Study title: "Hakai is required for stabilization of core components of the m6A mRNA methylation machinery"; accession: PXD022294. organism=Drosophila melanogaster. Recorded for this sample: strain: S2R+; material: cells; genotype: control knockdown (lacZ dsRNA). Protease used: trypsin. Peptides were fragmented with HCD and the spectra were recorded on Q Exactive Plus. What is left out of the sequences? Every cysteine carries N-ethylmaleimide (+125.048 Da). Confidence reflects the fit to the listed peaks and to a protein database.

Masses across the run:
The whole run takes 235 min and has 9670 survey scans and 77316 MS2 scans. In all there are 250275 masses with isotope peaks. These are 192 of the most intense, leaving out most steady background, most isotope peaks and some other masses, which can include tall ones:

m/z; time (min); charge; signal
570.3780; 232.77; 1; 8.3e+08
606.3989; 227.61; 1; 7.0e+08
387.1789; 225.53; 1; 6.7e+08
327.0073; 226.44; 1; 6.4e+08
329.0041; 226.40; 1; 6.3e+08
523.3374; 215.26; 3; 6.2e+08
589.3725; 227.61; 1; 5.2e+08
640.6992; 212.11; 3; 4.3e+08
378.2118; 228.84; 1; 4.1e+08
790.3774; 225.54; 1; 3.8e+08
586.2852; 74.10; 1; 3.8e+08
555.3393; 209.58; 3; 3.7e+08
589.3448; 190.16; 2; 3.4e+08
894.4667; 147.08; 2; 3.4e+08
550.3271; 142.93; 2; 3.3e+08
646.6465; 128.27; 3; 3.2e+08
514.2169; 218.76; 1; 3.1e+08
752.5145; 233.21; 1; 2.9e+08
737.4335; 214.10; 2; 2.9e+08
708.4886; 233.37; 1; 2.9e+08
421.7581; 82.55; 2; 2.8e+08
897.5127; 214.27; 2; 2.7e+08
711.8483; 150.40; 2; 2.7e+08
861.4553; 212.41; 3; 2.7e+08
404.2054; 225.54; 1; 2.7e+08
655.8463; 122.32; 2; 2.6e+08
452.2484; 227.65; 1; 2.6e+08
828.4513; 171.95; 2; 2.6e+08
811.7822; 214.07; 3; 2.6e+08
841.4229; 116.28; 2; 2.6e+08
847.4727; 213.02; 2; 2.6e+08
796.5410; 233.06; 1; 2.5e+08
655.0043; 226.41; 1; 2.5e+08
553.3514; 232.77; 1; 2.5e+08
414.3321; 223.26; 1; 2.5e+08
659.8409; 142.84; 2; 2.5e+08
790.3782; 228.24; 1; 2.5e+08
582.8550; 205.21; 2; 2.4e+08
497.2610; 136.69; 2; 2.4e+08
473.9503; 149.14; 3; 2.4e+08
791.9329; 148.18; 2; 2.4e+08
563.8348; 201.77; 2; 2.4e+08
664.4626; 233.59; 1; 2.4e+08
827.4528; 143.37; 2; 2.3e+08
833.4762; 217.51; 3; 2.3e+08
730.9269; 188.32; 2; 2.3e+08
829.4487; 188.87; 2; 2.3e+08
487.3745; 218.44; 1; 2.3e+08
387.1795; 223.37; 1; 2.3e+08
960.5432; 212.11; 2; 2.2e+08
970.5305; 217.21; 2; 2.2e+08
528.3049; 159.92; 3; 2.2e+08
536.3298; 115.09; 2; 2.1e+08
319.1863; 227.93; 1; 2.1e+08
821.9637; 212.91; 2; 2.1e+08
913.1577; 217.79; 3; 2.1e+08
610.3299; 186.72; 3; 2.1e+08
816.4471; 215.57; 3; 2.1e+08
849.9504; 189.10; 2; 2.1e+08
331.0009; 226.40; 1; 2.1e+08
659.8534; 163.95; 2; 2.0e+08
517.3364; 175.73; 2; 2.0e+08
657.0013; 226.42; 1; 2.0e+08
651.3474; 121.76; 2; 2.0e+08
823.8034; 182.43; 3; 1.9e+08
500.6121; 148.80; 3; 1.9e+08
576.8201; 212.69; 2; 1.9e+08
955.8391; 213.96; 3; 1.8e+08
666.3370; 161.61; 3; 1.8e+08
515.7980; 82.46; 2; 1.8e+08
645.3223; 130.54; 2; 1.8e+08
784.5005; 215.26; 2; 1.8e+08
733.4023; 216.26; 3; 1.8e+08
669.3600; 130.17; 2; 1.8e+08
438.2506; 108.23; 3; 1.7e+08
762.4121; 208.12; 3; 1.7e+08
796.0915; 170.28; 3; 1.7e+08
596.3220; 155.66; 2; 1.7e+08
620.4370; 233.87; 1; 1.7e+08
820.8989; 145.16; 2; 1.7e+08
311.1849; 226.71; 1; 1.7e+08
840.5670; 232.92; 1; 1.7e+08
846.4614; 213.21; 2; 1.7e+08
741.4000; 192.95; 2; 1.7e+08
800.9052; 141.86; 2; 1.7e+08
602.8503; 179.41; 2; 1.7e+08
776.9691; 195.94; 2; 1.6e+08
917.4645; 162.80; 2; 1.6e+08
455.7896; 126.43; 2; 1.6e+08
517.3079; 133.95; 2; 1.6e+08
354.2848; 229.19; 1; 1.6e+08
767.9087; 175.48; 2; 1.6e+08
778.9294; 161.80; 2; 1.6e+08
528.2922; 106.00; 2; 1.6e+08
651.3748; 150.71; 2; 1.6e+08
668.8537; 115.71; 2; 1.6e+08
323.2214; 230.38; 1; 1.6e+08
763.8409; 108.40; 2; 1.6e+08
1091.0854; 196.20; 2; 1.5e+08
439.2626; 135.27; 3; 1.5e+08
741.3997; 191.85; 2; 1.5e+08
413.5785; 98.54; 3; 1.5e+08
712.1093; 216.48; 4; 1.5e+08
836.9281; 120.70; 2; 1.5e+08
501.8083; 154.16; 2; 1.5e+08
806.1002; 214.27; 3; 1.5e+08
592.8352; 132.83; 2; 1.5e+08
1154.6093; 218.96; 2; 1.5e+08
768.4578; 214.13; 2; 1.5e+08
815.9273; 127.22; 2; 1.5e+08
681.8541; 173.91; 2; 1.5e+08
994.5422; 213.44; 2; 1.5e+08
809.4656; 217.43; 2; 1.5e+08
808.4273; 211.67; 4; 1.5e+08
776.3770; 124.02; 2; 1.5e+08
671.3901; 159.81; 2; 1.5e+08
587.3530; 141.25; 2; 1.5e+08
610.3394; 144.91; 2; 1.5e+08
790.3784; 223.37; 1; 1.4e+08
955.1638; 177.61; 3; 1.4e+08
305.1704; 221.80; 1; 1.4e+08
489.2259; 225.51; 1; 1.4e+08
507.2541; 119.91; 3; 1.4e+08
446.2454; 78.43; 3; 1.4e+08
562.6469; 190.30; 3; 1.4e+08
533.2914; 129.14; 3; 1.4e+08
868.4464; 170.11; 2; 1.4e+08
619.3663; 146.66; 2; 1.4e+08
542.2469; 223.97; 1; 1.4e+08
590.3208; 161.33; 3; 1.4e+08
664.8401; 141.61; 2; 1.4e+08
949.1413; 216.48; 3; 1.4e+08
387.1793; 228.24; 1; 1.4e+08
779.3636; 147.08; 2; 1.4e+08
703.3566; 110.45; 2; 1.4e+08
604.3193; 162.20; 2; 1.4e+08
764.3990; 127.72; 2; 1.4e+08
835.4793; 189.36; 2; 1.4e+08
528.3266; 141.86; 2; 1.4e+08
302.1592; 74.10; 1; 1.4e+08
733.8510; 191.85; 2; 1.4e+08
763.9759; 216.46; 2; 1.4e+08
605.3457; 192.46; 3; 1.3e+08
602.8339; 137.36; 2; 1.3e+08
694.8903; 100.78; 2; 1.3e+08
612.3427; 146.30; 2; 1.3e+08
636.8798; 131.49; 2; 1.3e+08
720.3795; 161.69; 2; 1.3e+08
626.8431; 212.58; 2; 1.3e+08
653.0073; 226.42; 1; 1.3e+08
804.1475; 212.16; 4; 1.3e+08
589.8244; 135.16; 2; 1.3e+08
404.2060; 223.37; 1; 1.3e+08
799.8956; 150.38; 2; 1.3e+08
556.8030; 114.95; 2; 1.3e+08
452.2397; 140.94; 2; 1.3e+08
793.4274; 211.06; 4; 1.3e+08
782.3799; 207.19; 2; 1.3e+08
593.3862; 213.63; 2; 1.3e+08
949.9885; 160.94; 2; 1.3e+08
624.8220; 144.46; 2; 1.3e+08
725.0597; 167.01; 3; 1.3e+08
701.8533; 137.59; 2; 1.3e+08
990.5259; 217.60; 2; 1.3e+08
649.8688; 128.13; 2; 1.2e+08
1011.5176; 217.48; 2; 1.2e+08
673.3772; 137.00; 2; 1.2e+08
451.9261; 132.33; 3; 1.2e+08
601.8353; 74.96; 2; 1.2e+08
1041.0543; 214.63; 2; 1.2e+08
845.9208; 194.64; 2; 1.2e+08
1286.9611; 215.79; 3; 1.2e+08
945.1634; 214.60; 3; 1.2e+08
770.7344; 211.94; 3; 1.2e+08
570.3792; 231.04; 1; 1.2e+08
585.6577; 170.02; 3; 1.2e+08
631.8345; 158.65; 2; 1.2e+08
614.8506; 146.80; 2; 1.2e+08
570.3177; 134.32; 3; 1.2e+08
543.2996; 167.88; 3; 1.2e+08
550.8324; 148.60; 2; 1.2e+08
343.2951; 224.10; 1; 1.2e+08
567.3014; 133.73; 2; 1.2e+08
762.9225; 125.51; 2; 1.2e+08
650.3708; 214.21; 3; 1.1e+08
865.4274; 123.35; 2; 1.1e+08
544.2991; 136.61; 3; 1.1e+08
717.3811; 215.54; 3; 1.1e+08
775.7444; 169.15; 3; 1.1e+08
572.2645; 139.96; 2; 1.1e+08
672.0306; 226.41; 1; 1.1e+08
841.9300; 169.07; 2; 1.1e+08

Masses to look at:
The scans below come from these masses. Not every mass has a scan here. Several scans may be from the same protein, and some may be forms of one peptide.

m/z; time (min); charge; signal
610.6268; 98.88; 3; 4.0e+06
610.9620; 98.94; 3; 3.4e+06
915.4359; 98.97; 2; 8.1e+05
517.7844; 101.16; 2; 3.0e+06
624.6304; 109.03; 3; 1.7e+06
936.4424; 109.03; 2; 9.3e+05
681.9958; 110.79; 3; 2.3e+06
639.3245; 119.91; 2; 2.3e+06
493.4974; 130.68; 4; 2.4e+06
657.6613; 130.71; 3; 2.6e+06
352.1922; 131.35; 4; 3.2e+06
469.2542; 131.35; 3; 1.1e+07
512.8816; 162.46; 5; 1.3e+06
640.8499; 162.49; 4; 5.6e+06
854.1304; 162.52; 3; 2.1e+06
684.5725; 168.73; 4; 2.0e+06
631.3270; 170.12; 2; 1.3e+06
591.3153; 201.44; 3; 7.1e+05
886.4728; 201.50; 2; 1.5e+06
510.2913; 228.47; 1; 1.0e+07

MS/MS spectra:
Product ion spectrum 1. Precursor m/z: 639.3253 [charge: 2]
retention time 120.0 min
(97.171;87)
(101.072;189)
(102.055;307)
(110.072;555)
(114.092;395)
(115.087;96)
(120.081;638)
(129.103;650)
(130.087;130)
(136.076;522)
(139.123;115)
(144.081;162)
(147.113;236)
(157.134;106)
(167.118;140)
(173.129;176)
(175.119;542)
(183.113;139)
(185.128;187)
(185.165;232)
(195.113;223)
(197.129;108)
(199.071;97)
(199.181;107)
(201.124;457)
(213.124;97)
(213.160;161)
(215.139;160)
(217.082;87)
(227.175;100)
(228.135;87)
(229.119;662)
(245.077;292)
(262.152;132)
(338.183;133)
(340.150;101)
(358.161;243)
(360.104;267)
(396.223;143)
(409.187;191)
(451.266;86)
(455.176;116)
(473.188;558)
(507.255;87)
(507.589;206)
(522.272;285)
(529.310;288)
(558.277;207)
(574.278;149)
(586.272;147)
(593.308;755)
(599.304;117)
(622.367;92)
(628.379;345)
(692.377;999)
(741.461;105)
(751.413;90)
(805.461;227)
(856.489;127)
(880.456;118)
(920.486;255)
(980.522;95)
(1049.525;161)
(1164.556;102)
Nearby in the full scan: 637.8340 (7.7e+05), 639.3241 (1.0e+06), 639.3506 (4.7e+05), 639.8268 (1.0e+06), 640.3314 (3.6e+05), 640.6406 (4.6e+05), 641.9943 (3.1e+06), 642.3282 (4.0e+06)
Best match: LDEDIVALM[+15.9949]SR
Chance of being right: 99%
Source protein: DNA topoisomerase 2 (Top2, P15348)
Annotation:
102.055 → immonium E
157.134 → internal AL-CO
175.119 → y1
185.128 → internal AL
185.165 → internal IV-CO
201.124 → a2
213.160 → internal IV
217.082 → internal DE-CO
229.119 → b2
245.077 → internal DE
262.152 → y2
340.150 → b3-H2O
358.161 → b3
360.104 → internal DED
409.187 → y3
455.176 → b4-H2O
473.188 → b4
522.272 → y4
529.310 → y5-CH4SO
558.277 → a5
586.272 → b5
593.308 → y5
628.379 → y6-CH4SO
692.377 → y6
741.461 → y7-CH4SO
805.461 → y7
856.489 → y8-CH4SO
920.486 → y8
1049.525 → y9
1164.556 → y10

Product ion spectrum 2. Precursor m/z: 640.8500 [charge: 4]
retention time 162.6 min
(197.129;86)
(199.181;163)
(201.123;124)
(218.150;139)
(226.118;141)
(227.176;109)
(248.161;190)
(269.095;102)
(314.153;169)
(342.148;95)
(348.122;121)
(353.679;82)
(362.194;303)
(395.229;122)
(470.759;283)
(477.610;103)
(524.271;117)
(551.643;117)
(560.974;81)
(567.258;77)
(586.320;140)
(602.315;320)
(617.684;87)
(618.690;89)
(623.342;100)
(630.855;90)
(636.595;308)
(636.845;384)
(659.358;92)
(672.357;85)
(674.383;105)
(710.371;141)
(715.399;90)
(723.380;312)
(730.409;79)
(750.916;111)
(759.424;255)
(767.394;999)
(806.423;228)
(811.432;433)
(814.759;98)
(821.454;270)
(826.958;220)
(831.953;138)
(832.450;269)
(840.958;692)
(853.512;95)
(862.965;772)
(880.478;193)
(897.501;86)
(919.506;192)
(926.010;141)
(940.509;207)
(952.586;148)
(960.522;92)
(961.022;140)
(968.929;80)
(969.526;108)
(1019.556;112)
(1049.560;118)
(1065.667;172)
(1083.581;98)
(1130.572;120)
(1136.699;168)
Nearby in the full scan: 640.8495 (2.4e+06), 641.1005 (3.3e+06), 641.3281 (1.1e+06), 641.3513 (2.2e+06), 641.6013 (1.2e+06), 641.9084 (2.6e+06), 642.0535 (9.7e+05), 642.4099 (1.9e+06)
Best match: KSQLEHILLRPDSYIGSVEFTK
Chance of being right: 99%
Source protein: DNA topoisomerase 2 (Top2, P15348)
Annotation:
199.181 → internal IL-CO
227.176 → internal IL
248.161 → y2
353.679 → b6-NH3++
362.194 → b6++
395.229 → y3
477.610 → b12+++
524.271 → y4
560.974 → b14+++
586.320 → b5
623.342 → y5
636.595 → precursor-NH3++++
636.845 → precursor-NH3++++ isotope
710.371 → y6
723.380 → b6
750.916 → b13-NH3++
759.424 → b13++
767.394 → y7
806.423 → y14++
811.432 → y21+++
831.953 → b14-H2O++
832.450 → b14-NH3++
840.958 → b14++
862.965 → y15++
880.478 → y8
897.501 → b15++
919.506 → y16++
926.010 → b16++
960.522 → b17-H2O++
961.022 → b17-NH3++
969.526 → b17++
1083.581 → b19++
1130.572 → y10

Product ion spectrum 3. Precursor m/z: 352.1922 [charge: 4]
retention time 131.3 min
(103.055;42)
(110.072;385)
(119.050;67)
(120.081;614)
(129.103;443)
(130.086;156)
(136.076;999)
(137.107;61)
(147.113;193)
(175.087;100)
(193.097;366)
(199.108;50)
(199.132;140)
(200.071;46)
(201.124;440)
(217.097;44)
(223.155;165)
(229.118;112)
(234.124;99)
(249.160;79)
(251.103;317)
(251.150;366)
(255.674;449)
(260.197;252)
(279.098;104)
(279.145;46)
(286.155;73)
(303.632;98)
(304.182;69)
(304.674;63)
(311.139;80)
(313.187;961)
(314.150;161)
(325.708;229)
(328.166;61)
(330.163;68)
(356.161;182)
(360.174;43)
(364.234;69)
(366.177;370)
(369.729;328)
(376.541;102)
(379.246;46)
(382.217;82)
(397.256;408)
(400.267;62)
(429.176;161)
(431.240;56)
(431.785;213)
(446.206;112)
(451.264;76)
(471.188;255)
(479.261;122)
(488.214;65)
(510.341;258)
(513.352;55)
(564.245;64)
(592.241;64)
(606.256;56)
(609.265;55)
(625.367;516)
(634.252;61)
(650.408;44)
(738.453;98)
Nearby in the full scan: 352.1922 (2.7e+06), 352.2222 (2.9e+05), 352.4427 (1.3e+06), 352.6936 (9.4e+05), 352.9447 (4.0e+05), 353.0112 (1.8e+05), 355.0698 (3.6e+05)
Best match: NFKDYIDLHIK
Chance of being right: 99%
Source protein: DNA topoisomerase 2 (Top2, P15348)
Annotation:
110.072 → immonium H
120.081 → immonium F
129.103 → y1-H2O
130.086 → y1-NH3
136.076 → immonium Y
147.113 → y1
199.132 → y3++
201.124 → internal ID-CO
223.155 → internal LH-CO
229.118 → internal ID
234.124 → a2
251.103 → internal DY-CO
251.150 → internal LH
255.674 → y4++
260.197 → y2
279.098 → internal DY
304.182 → y5-H2O++
304.674 → y5-NH3++
313.187 → y5++
364.234 → internal LHI
366.177 → internal DLH
369.729 → y6++
379.246 → y3-H2O
382.217 → y9+++
397.256 → y3
431.240 → y10+++
451.264 → y7++
479.261 → internal IDLH
488.214 → b4-NH3
510.341 → y4
625.367 → y5
738.453 → y6

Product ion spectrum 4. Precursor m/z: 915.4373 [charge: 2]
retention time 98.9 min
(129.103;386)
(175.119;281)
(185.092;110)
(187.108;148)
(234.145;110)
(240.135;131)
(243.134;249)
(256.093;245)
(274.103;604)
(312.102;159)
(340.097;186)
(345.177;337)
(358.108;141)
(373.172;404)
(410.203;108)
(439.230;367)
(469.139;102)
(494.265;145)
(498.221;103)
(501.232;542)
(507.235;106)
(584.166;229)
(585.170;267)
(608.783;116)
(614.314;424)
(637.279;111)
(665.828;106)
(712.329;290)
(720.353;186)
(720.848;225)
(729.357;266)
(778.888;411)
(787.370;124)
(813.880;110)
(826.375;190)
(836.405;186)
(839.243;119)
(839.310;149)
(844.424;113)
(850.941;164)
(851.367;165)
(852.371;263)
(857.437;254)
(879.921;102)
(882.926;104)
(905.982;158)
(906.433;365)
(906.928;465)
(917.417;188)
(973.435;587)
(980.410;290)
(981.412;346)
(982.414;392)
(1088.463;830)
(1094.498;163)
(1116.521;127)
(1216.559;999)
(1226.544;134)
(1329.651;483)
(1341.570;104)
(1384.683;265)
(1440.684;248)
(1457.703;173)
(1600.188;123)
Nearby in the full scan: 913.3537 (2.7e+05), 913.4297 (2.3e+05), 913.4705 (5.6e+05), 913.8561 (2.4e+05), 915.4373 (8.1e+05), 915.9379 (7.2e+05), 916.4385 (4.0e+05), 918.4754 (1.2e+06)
Best match: ASDVQIKDFNGTDYTR
Chance of being right: 99%
Source protein: DNA topoisomerase 2 (Top2, P15348)
Annotation:
175.119 → y1
256.093 → b3-H2O
274.103 → b3
345.177 → a4
373.172 → b4
439.230 → y3
501.232 → b5
608.783 → y10++
614.314 → b6
712.329 → y6
720.353 → y12-H2O++
720.848 → y12-NH3++
729.357 → y12++
778.888 → y13++
826.375 → y7
836.405 → y14++
857.437 → b8
879.921 → y15++
906.433 → precursor-H2O++
906.928 → precursor-NH3++
973.435 → y8
1088.463 → y9
1216.559 → y10
1329.651 → y11
1440.684 → y12-NH3
1457.703 → y12

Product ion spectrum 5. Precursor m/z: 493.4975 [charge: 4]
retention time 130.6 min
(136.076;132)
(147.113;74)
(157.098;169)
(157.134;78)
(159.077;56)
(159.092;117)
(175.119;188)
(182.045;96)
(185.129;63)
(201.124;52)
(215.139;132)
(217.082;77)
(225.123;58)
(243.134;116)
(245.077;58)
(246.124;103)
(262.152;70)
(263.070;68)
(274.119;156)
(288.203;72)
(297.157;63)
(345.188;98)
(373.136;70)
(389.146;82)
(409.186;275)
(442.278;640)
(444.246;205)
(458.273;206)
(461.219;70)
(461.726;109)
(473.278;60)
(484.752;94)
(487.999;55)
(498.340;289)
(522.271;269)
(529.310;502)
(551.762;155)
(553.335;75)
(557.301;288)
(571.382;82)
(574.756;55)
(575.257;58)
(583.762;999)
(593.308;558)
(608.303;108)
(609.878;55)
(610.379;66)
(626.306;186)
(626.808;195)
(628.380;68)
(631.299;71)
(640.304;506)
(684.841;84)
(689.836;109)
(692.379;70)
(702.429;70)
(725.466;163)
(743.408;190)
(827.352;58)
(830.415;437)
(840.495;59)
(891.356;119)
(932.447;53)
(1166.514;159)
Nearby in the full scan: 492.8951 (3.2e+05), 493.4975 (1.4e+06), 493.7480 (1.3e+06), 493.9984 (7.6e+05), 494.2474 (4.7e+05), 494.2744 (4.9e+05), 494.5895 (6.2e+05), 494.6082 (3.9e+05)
Against scan 1, this peptide measures about 693.32 Da heavier. The peaks in common include that scan's y1, y2, y3, y4, y5 and y6. Moved by the same mass: that scan's b4 to 1166.514 (b9 here).
Best match: FKM[+15.9949]DRLDEDIVALM[+15.9949]SR
Chance of being right: 99%
Source protein: DNA topoisomerase 2 (Top2, P15348)
Annotation:
175.119 → y1
262.152 → y2
297.157 → y5++
345.188 → y3-CH4SO
409.186 → y3
458.273 → y4-CH4SO
461.726 → b7++
522.271 → y4
529.310 → y5-CH4SO
574.756 → b9-H2O++
575.257 → b9-H2O++ isotope
583.762 → b9++
593.308 → y5
628.380 → y6-CH4SO
631.299 → b10-H2O++
640.304 → b10++
689.836 → b11++
692.379 → y6
1166.514 → b9

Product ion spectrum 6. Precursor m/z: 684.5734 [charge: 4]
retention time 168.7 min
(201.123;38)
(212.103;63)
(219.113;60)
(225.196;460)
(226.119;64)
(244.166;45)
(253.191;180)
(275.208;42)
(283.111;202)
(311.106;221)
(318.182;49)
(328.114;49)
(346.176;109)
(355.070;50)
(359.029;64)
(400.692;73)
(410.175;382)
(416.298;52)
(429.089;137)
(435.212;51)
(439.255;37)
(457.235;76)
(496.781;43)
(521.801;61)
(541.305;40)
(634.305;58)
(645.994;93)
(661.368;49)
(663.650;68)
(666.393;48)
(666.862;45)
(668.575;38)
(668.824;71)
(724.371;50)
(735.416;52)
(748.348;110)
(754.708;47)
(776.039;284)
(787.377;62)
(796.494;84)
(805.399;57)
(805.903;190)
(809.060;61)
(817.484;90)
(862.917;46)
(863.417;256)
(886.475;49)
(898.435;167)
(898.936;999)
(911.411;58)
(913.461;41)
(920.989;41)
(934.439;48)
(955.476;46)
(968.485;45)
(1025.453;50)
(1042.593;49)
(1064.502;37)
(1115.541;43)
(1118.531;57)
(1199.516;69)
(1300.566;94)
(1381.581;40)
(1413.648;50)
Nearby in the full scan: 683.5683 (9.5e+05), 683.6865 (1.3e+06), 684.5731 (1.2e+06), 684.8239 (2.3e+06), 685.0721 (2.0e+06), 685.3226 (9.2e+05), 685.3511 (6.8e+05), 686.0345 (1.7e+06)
Best match: M[+15.9949]YVPTM[+15.9949]IFGHLLTSSNYNDDEKK
Chance of being right: 99%
Source protein: DNA topoisomerase 2 (Top2, P15348)
Annotation:
212.103 → y5+++
275.208 → y2
283.111 → a2
311.106 → b2
318.182 → internal IFG
346.176 → b3-CH4SO
410.175 → b3
634.305 → y5
668.575 → precursor-CH4SO++++
668.824 → precursor-CH4SO++++ isotope
748.348 → y6
776.039 → y20+++
809.060 → y21+++
863.417 → y22+++
911.411 → y7
934.439 → y16++
1025.453 → y8
1064.502 → y18++
1199.516 → y10
1300.566 → y11
1413.648 → y12

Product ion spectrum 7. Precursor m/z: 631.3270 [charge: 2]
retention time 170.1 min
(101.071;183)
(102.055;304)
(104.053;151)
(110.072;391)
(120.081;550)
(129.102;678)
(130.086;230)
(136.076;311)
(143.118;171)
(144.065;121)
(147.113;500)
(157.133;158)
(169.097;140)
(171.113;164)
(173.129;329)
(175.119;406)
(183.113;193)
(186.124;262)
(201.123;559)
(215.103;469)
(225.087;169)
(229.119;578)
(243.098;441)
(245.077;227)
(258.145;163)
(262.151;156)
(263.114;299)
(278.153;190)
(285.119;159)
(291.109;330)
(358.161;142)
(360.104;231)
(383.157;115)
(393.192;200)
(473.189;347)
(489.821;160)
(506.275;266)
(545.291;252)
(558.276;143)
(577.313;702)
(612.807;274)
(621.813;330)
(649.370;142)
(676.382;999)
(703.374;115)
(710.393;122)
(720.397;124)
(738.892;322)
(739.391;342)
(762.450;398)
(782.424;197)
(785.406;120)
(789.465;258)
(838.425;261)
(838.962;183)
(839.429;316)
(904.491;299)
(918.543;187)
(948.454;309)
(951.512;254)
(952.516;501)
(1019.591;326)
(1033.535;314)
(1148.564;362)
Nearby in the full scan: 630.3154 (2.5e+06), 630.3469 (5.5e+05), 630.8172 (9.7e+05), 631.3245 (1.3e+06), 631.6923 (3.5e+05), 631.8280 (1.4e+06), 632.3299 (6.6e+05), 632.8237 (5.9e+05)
Compared with scan 1, the neutral mass is about 16.00 Da lighter. Recurring here: that scan's b2, b3, b4, y1 and y2. Shifted by that mass: that scan's y3 to 393.192, y4 to 506.275, y5 to 577.313, y6 to 676.382, y7 to 789.465.
Best match: LDEDIVALMSR
Chance of being right: 99%
Source protein: DNA topoisomerase 2 (Top2, P15348)
Annotation:
102.055 → immonium E
104.053 → immonium M
175.119 → y1
201.123 → a2
229.119 → b2
262.151 → y2
358.161 → b3
360.104 → internal DED
393.192 → y3
473.189 → b4
506.275 → y4
577.313 → y5
676.382 → y6
789.465 → y7
904.491 → y8
1033.535 → y9
1148.564 → y10

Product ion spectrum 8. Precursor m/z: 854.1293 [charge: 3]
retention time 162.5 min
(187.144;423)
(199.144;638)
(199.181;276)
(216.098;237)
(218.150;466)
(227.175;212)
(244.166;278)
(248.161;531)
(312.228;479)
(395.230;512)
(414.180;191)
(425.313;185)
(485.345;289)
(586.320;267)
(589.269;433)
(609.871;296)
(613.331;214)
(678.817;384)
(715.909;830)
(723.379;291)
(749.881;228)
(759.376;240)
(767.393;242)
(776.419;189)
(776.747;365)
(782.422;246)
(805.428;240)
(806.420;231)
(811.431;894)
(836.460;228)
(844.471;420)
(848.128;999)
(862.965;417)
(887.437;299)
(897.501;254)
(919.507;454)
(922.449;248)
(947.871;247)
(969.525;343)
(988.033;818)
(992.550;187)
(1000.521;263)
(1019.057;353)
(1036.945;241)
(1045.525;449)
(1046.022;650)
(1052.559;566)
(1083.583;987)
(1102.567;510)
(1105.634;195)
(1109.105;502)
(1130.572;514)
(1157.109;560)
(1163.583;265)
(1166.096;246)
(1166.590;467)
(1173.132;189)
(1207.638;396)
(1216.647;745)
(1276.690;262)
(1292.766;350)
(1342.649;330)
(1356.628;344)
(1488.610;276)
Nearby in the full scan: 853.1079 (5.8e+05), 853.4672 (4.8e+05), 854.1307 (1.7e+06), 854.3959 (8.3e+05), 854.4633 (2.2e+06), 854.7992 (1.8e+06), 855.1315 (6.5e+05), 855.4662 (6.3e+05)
Same neutral mass as scan 2, in a different charge state and at about the same time. Shared peaks include that scan's y2, y3, y7, y10, y14++, y15++, y16++ and y21+++.
Best match: KSQLEHILLRPDSYIGSVEFTK
Chance of being right: 99%
Source protein: DNA topoisomerase 2 (Top2, P15348)
Annotation:
199.181 → internal IL-CO
216.098 → internal SQ
227.175 → internal IL
248.161 → y2
395.230 → y3
586.320 → b5
609.871 → b10++
715.909 → b12++
723.379 → b6
749.881 → y13++
767.393 → y7
782.422 → y20+++
806.420 → y14++
811.431 → y21+++
836.460 → b7
848.128 → precursor-H2O+++
862.965 → y15++
897.501 → b15++
919.507 → y16++
969.525 → b17++
988.033 → y17++
1019.057 → b18++
1052.559 → y18++
1083.583 → b19++
1109.105 → y19++
1130.572 → y10
1157.109 → b20++
1173.132 → y20++
1207.638 → b21++
1216.647 → y21++
1342.649 → y12

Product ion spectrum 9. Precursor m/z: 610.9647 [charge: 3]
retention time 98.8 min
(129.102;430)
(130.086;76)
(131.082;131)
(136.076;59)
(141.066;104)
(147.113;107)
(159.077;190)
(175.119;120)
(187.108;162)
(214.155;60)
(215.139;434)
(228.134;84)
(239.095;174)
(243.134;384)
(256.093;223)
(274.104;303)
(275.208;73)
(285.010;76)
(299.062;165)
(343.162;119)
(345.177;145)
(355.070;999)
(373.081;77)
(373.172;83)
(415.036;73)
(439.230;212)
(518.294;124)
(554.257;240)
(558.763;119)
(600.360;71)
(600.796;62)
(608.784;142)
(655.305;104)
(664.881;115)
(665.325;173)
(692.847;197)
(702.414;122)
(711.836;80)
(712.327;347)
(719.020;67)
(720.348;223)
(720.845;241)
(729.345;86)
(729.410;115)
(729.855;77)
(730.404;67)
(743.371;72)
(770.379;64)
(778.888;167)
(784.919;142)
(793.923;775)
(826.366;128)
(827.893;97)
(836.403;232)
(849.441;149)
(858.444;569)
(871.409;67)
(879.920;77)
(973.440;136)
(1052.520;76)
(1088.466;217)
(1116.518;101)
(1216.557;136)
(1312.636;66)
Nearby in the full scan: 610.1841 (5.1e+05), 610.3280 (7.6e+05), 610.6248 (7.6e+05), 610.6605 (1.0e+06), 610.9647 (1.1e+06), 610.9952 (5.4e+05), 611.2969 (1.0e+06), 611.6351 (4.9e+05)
Best match: ASDVQIKDFNGTDYTR isolated at M+1
Chance of being right: 90%
Source protein: DNA topoisomerase 2 (Top2, P15348)
Annotation:
131.082 → a2
136.076 → immonium Y
141.066 → b2-H2O
159.077 → b2
175.119 → y1
256.093 → b3-H2O
274.104 → b3
343.162 → internal DVQ
345.177 → a4
373.172 → b4
439.230 → y3
554.257 → y4
608.784 → y10++
655.305 → y5
665.325 → y11++
712.327 → y6
720.348 → y12-H2O++
720.845 → y12-NH3++
770.379 → y13-NH3++
778.888 → y13++
826.366 → y7
827.893 → y14-NH3++
836.403 → y14++
871.409 → y15-NH3++
879.920 → y15++
973.440 → y8
1088.466 → y9
1216.557 → y10

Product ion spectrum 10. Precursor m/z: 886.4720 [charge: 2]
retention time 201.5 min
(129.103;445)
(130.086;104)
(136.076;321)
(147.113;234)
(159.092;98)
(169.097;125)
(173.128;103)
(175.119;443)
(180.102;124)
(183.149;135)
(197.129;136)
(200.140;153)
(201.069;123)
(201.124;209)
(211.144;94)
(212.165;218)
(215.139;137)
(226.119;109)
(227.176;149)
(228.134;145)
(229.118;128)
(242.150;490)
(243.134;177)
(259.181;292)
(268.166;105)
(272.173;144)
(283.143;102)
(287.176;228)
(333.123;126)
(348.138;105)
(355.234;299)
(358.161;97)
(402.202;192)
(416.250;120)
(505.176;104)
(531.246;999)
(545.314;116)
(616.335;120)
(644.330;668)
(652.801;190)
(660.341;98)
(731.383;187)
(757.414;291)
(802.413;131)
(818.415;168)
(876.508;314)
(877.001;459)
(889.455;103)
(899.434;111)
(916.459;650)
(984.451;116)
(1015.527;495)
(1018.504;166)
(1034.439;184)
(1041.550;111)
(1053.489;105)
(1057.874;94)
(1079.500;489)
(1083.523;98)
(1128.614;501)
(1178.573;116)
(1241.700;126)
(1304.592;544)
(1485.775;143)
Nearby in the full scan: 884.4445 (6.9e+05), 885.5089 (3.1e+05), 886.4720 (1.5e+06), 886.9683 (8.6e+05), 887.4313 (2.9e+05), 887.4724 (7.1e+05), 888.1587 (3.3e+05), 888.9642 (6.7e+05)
Best match: [+26.0157]-IFDEILVNAADNKQR
Chance of being right: 85%
Lower-ranked matches: something unlisted (confidence 15%)
Source protein: DNA topoisomerase 2 (Top2, P15348)
Annotation:
175.119 → y1
215.139 → internal EI-CO
227.176 → internal IL
243.134 → internal EI
259.181 → a2
287.176 → b2
358.161 → internal DEI
402.202 → b3
531.246 → b4
545.314 → y4
616.335 → a5
644.330 → b5
660.341 → y5
731.383 → y6
757.414 → b6
802.413 → y7
899.434 → y8-NH3
916.459 → y8
1015.527 → y9
1041.550 → b9
1128.614 → y10
1241.700 → y11
1485.775 → y13

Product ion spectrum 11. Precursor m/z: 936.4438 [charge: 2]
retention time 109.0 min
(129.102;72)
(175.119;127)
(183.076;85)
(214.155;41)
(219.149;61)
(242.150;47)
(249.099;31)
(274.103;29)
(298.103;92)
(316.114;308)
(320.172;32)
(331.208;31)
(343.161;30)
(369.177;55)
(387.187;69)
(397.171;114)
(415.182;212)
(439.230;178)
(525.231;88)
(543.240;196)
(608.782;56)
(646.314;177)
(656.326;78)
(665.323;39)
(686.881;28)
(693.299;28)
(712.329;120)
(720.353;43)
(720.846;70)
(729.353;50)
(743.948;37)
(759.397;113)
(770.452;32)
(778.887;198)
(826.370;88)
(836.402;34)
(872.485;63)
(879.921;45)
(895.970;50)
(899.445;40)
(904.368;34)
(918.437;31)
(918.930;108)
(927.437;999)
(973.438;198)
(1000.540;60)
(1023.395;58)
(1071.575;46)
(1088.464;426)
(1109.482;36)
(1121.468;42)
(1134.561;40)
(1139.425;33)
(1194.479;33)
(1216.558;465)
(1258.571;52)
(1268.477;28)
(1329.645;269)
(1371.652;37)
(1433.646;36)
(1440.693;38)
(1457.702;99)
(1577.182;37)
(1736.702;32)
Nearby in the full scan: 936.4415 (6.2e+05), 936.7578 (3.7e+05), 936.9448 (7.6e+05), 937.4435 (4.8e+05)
Compared with scan 4, the neutral mass is about 42.01 Da heavier. Shared peaks include scan 4's y10, y10++, y11, y12, y12++, y13++, y14++ and y15++. Shifted by that mass: that scan's b3 to 316.114, b4 to 415.182, b5 to 543.240, b6 to 656.326, b8 to 899.445.
Best match: [+42.0106]-ASDVQIKDFNGTDYTR
Chance of being right: 80%
Lower-ranked matches: something unlisted (confidence 20%)
Source protein: DNA topoisomerase 2 (Top2, P15348), if the peptide is right
Annotation:
175.119 → y1
183.076 → b2-H2O
214.155 → internal QI-CO
242.150 → internal QI
274.103 → internal GTD
298.103 → b3-H2O
316.114 → b3
343.161 → internal DVQ
387.187 → a4
397.171 → b4-H2O
415.182 → b4
439.230 → y3
525.231 → b5-H2O
543.240 → b5
608.782 → y10++
656.326 → b6
665.323 → y11++
712.329 → y6
720.353 → y12-H2O++
720.846 → y12-NH3++
729.353 → y12++
778.887 → y13++
826.370 → y7
836.402 → y14++
879.921 → y15++
899.445 → b8
927.437 → precursor-H2O++
973.438 → y8
1088.464 → y9
1216.558 → y10
1329.645 → y11
1433.646 → b13
1457.702 → y12

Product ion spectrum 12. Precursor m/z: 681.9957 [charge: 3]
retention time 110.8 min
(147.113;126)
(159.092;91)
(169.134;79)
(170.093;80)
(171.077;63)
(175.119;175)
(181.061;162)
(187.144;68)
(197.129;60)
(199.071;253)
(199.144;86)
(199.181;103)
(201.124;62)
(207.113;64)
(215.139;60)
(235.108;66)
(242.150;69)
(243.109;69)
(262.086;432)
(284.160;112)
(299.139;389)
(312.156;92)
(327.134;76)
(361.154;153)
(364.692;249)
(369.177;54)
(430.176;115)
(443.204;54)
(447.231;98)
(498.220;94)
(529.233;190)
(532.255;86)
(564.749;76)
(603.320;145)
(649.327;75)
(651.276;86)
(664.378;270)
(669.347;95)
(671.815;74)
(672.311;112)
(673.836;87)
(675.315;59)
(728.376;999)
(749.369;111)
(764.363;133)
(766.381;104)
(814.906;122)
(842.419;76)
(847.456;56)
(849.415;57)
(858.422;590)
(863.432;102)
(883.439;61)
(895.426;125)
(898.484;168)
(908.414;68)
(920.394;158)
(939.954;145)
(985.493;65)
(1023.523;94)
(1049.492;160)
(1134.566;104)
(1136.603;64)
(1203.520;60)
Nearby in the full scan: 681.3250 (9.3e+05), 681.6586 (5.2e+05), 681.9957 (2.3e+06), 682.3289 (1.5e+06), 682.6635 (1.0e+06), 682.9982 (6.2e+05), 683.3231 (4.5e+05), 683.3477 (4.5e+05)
Best match: NM[+15.9949]VSVWNNGQGIPVTM[+15.9949]HK
Chance of being right: 90%
Source protein: DNA topoisomerase 2 (Top2, P15348)
Annotation:
147.113 → y1
159.092 → immonium W
243.109 → internal GQG
262.086 → b2
361.154 → b3
364.692 → y6++
430.176 → b4-H2O
532.255 → y4
664.378 → y6-CH4SO
728.376 → y6
749.369 → y13++
842.419 → y15++
883.439 → y16-NH3++
898.484 → y8
1203.520 → b11

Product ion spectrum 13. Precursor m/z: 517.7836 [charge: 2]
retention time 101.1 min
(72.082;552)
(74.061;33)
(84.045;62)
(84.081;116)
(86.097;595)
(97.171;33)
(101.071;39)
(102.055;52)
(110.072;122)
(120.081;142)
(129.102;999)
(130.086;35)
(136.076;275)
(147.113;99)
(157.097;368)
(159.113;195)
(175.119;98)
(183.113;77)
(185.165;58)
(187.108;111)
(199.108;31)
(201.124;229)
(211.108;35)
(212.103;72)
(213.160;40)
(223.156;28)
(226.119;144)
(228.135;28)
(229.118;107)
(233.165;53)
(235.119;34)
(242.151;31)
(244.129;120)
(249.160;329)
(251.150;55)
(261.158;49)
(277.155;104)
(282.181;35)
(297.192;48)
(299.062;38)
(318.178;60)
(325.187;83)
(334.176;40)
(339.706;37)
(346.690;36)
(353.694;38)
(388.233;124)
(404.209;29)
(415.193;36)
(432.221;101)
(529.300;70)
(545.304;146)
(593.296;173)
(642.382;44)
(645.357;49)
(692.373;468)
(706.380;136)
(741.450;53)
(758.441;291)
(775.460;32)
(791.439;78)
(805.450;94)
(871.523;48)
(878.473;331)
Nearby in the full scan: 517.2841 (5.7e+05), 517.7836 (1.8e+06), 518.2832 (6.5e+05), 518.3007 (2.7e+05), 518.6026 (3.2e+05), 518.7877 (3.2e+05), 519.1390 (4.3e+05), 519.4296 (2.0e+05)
Best match: GVSVFLNGNK
Chance of being right: 99%
Source protein: DNA topoisomerase 2 (Top2, P15348)
Annotation:
72.082 → immonium V
84.081 → immonium K-NH3
86.097 → immonium L/I
120.081 → immonium F
129.102 → a2
130.086 → y1-NH3
147.113 → y1
157.097 → b2
159.113 → internal VS-CO
187.108 → internal VS
226.119 → b3-H2O
228.135 → internal LN
244.129 → b3
261.158 → y2
318.178 → y3
325.187 → b4-H2O
334.176 → internal SVF
346.690 → y6++
415.193 → y4-NH3
432.221 → y4
545.304 → y5
692.373 → y6
791.439 → y7
878.473 → y8

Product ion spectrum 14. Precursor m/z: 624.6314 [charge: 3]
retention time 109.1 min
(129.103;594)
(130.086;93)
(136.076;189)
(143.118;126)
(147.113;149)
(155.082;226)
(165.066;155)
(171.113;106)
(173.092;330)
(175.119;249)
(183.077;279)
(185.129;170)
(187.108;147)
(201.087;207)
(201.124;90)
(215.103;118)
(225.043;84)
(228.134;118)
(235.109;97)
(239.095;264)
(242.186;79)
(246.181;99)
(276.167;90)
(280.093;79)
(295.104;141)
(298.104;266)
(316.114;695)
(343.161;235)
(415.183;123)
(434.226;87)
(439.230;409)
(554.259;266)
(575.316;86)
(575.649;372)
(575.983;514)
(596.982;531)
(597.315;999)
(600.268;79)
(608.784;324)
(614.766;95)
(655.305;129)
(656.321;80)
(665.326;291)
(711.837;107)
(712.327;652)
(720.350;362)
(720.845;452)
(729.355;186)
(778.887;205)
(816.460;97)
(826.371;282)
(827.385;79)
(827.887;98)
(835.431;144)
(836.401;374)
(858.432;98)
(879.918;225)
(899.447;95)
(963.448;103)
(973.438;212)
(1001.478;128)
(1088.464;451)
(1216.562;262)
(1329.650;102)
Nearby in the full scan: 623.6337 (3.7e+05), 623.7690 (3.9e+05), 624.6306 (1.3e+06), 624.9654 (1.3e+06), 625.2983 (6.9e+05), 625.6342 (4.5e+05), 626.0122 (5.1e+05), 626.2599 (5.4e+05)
Compared with scan 4, this peptide measures about 42.01 Da heavier. Recurring here: that scan's y9, y10, y10++, y11, y12++, y13++, y14++ and y15++. Shifted by that mass: that scan's b3 to 316.114, b4 to 415.183, b6 to 656.321, b8 to 899.447.
Best match: [+42.0106]-ASDVQIKDFNGTDYTR
Chance of being right: 80%
Lower-ranked matches: something unlisted (confidence 20%)
Source protein: DNA topoisomerase 2 (Top2, P15348), if the peptide is right
Annotation:
136.076 → immonium Y
173.092 → a2
175.119 → y1
183.077 → b2-H2O
187.108 → internal DV-CO
201.087 → b2
215.103 → internal DV
228.134 → internal VQ
242.186 → internal IK
276.167 → y2
298.104 → b3-H2O
316.114 → b3
343.161 → internal DVQ
415.183 → b4
439.230 → y3
554.259 → y4
600.268 → y10-NH3++
608.784 → y10++
655.305 → y5
656.321 → b6
665.326 → y11++
712.327 → y6
720.350 → y12-H2O++
720.845 → y12-NH3++
729.355 → y12++
778.887 → y13++
826.371 → y7
827.887 → y14-NH3++
836.401 → y14++
879.918 → y15++
899.447 → b8
973.438 → y8
1088.464 → y9
1216.562 → y10
1329.650 → y11

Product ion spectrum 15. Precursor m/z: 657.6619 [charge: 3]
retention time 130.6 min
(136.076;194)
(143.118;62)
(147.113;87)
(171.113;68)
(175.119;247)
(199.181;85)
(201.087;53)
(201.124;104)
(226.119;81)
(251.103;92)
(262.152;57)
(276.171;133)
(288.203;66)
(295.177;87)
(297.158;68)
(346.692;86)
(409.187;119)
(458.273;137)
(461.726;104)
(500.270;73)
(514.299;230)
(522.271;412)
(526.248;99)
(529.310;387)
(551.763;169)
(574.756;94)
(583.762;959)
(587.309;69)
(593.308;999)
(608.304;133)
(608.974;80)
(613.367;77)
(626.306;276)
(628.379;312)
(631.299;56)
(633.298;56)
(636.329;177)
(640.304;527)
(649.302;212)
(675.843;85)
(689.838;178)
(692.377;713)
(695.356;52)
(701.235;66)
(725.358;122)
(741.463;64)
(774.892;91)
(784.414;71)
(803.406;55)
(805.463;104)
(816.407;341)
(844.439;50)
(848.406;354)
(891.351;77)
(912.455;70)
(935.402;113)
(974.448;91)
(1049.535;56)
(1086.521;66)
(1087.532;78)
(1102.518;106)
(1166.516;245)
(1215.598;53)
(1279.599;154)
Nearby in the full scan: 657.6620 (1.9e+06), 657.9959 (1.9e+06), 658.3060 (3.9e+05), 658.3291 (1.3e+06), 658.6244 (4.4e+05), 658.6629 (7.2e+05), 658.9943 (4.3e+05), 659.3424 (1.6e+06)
Same neutral mass as scan 5, at another charge and at about the same time. The peaks in common include scan 5's b11++, y1, y2, y3, y4, y5, y5++ and y6.
Best match: FKM[+15.9949]DRLDEDIVALM[+15.9949]SR
Chance of being right: 99%
Source protein: DNA topoisomerase 2 (Top2, P15348)
Annotation:
143.118 → internal VA-CO
171.113 → internal VA
175.119 → y1
262.152 → y2
276.171 → b2
297.158 → y5++
346.692 → y6++
409.187 → y3
458.273 → y4-CH4SO
461.726 → b7++
522.271 → y4
526.248 → b8++
529.310 → y5-CH4SO
574.756 → b9-H2O++
583.762 → b9++
593.308 → y5
628.379 → y6-CH4SO
631.299 → b10-H2O++
636.329 → precursor-CH4SO+++
640.304 → b10++
689.838 → b11++
692.377 → y6
725.358 → b12++
741.463 → y7-CH4SO
774.892 → y13++
805.463 → y7
816.407 → y14-CH4SO++
848.406 → y14++
912.455 → y15++
1049.535 → y9
1102.518 → b9-CH4SO
1166.516 → b9
1215.598 → b10-CH4SO
1279.599 → b10

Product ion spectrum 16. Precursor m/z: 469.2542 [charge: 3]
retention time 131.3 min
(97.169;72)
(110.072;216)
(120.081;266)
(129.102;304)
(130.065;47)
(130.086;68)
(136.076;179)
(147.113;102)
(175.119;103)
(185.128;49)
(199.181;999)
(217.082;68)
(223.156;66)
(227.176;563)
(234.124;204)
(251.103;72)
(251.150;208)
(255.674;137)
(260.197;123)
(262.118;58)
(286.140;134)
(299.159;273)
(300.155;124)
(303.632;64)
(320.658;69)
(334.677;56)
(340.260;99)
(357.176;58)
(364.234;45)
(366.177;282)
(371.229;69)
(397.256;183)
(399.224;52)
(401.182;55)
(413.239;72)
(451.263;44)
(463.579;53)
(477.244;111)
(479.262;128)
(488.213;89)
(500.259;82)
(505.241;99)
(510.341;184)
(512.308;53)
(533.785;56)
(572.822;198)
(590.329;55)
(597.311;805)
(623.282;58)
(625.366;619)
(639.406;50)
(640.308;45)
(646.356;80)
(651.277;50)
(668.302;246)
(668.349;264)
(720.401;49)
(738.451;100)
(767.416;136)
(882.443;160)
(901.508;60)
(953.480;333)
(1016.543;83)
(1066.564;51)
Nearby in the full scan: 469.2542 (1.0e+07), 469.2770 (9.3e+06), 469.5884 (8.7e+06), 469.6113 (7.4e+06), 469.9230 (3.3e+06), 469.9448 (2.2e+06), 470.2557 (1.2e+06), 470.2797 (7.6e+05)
Same neutral mass as scan 3, at another charge and at about the same time. Recurring here: that scan's y1, y2, y3, y4, y4++, y5, y6 and y7++.
Best match: NFKDYIDLHIK
Chance of being right: 99%
Source protein: DNA topoisomerase 2 (Top2, P15348)
Annotation:
110.072 → immonium H
120.081 → immonium F
129.102 → y1-H2O
130.086 → y1-NH3
136.076 → immonium Y
147.113 → y1
234.124 → a2
255.674 → y4++
260.197 → y2
262.118 → b2
364.234 → internal LHI
366.177 → internal DLH
397.256 → y3
451.263 → y7++
463.579 → precursor-NH3+++
477.244 → a4
479.262 → internal IDLH
488.213 → b4-NH3
500.259 → y8-NH3++
505.241 → b4
510.341 → y4
572.822 → y9++
625.366 → y5
640.308 → a5
646.356 → y10++
651.277 → b5-NH3
668.302 → b5
738.451 → y6
901.508 → y7
1016.543 → y8
Further peaks fit a co-eluting peptide: LIILADVAPTSHR, 3+, precursor 469.28. Ions: y1 175.119, b2 227.176, b3 340.260, y5 597.311, b6 639.406, y6 668.349, y7 767.416, y8 882.443, y9 953.480, y10 1066.564

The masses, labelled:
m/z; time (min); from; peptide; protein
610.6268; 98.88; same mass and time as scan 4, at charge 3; ASDVQIKDFNGTDYTR; Top2
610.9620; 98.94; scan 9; ASDVQIKDFNGTDYTR isolated at M+1; Top2
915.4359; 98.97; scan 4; ASDVQIKDFNGTDYTR; Top2
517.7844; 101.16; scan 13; GVSVFLNGNK; Top2
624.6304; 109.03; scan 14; [+42.0106]-ASDVQIKDFNGTDYTR (uncertain); Top2, if the peptide is right
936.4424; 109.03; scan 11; [+42.0106]-ASDVQIKDFNGTDYTR (uncertain); Top2, if the peptide is right
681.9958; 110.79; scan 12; NM[+15.9949]VSVWNNGQGIPVTM[+15.9949]HK; Top2
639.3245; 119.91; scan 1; LDEDIVALM[+15.9949]SR; Top2
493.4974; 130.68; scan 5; FKM[+15.9949]DRLDEDIVALM[+15.9949]SR; Top2
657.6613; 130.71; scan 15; FKM[+15.9949]DRLDEDIVALM[+15.9949]SR; Top2
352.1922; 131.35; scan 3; NFKDYIDLHIK; Top2
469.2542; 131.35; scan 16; NFKDYIDLHIK; Top2
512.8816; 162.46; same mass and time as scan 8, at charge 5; KSQLEHILLRPDSYIGSVEFTK; Top2
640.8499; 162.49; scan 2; KSQLEHILLRPDSYIGSVEFTK; Top2
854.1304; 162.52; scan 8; KSQLEHILLRPDSYIGSVEFTK; Top2
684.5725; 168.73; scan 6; M[+15.9949]YVPTM[+15.9949]IFGHLLTSSNYNDDEKK; Top2
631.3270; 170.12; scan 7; LDEDIVALMSR; Top2
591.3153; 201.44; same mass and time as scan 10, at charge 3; [+26.0157]-IFDEILVNAADNKQR; Top2
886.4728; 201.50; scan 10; [+26.0157]-IFDEILVNAADNKQR; Top2
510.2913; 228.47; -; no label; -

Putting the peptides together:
- Scans 1, 2, 3, 4, 5, 6, 7, 8, 9, 10, 12, 13, 15 and 16: 9 peptides of DNA topoisomerase 2 (Top2, P15348). These scans cover residues 17-38, 65-79, 95-112, 116-138, 182-197, 207-222, 233-242 and 247-257 of its 1447 residues. Scans 11 and 14 may belong here too.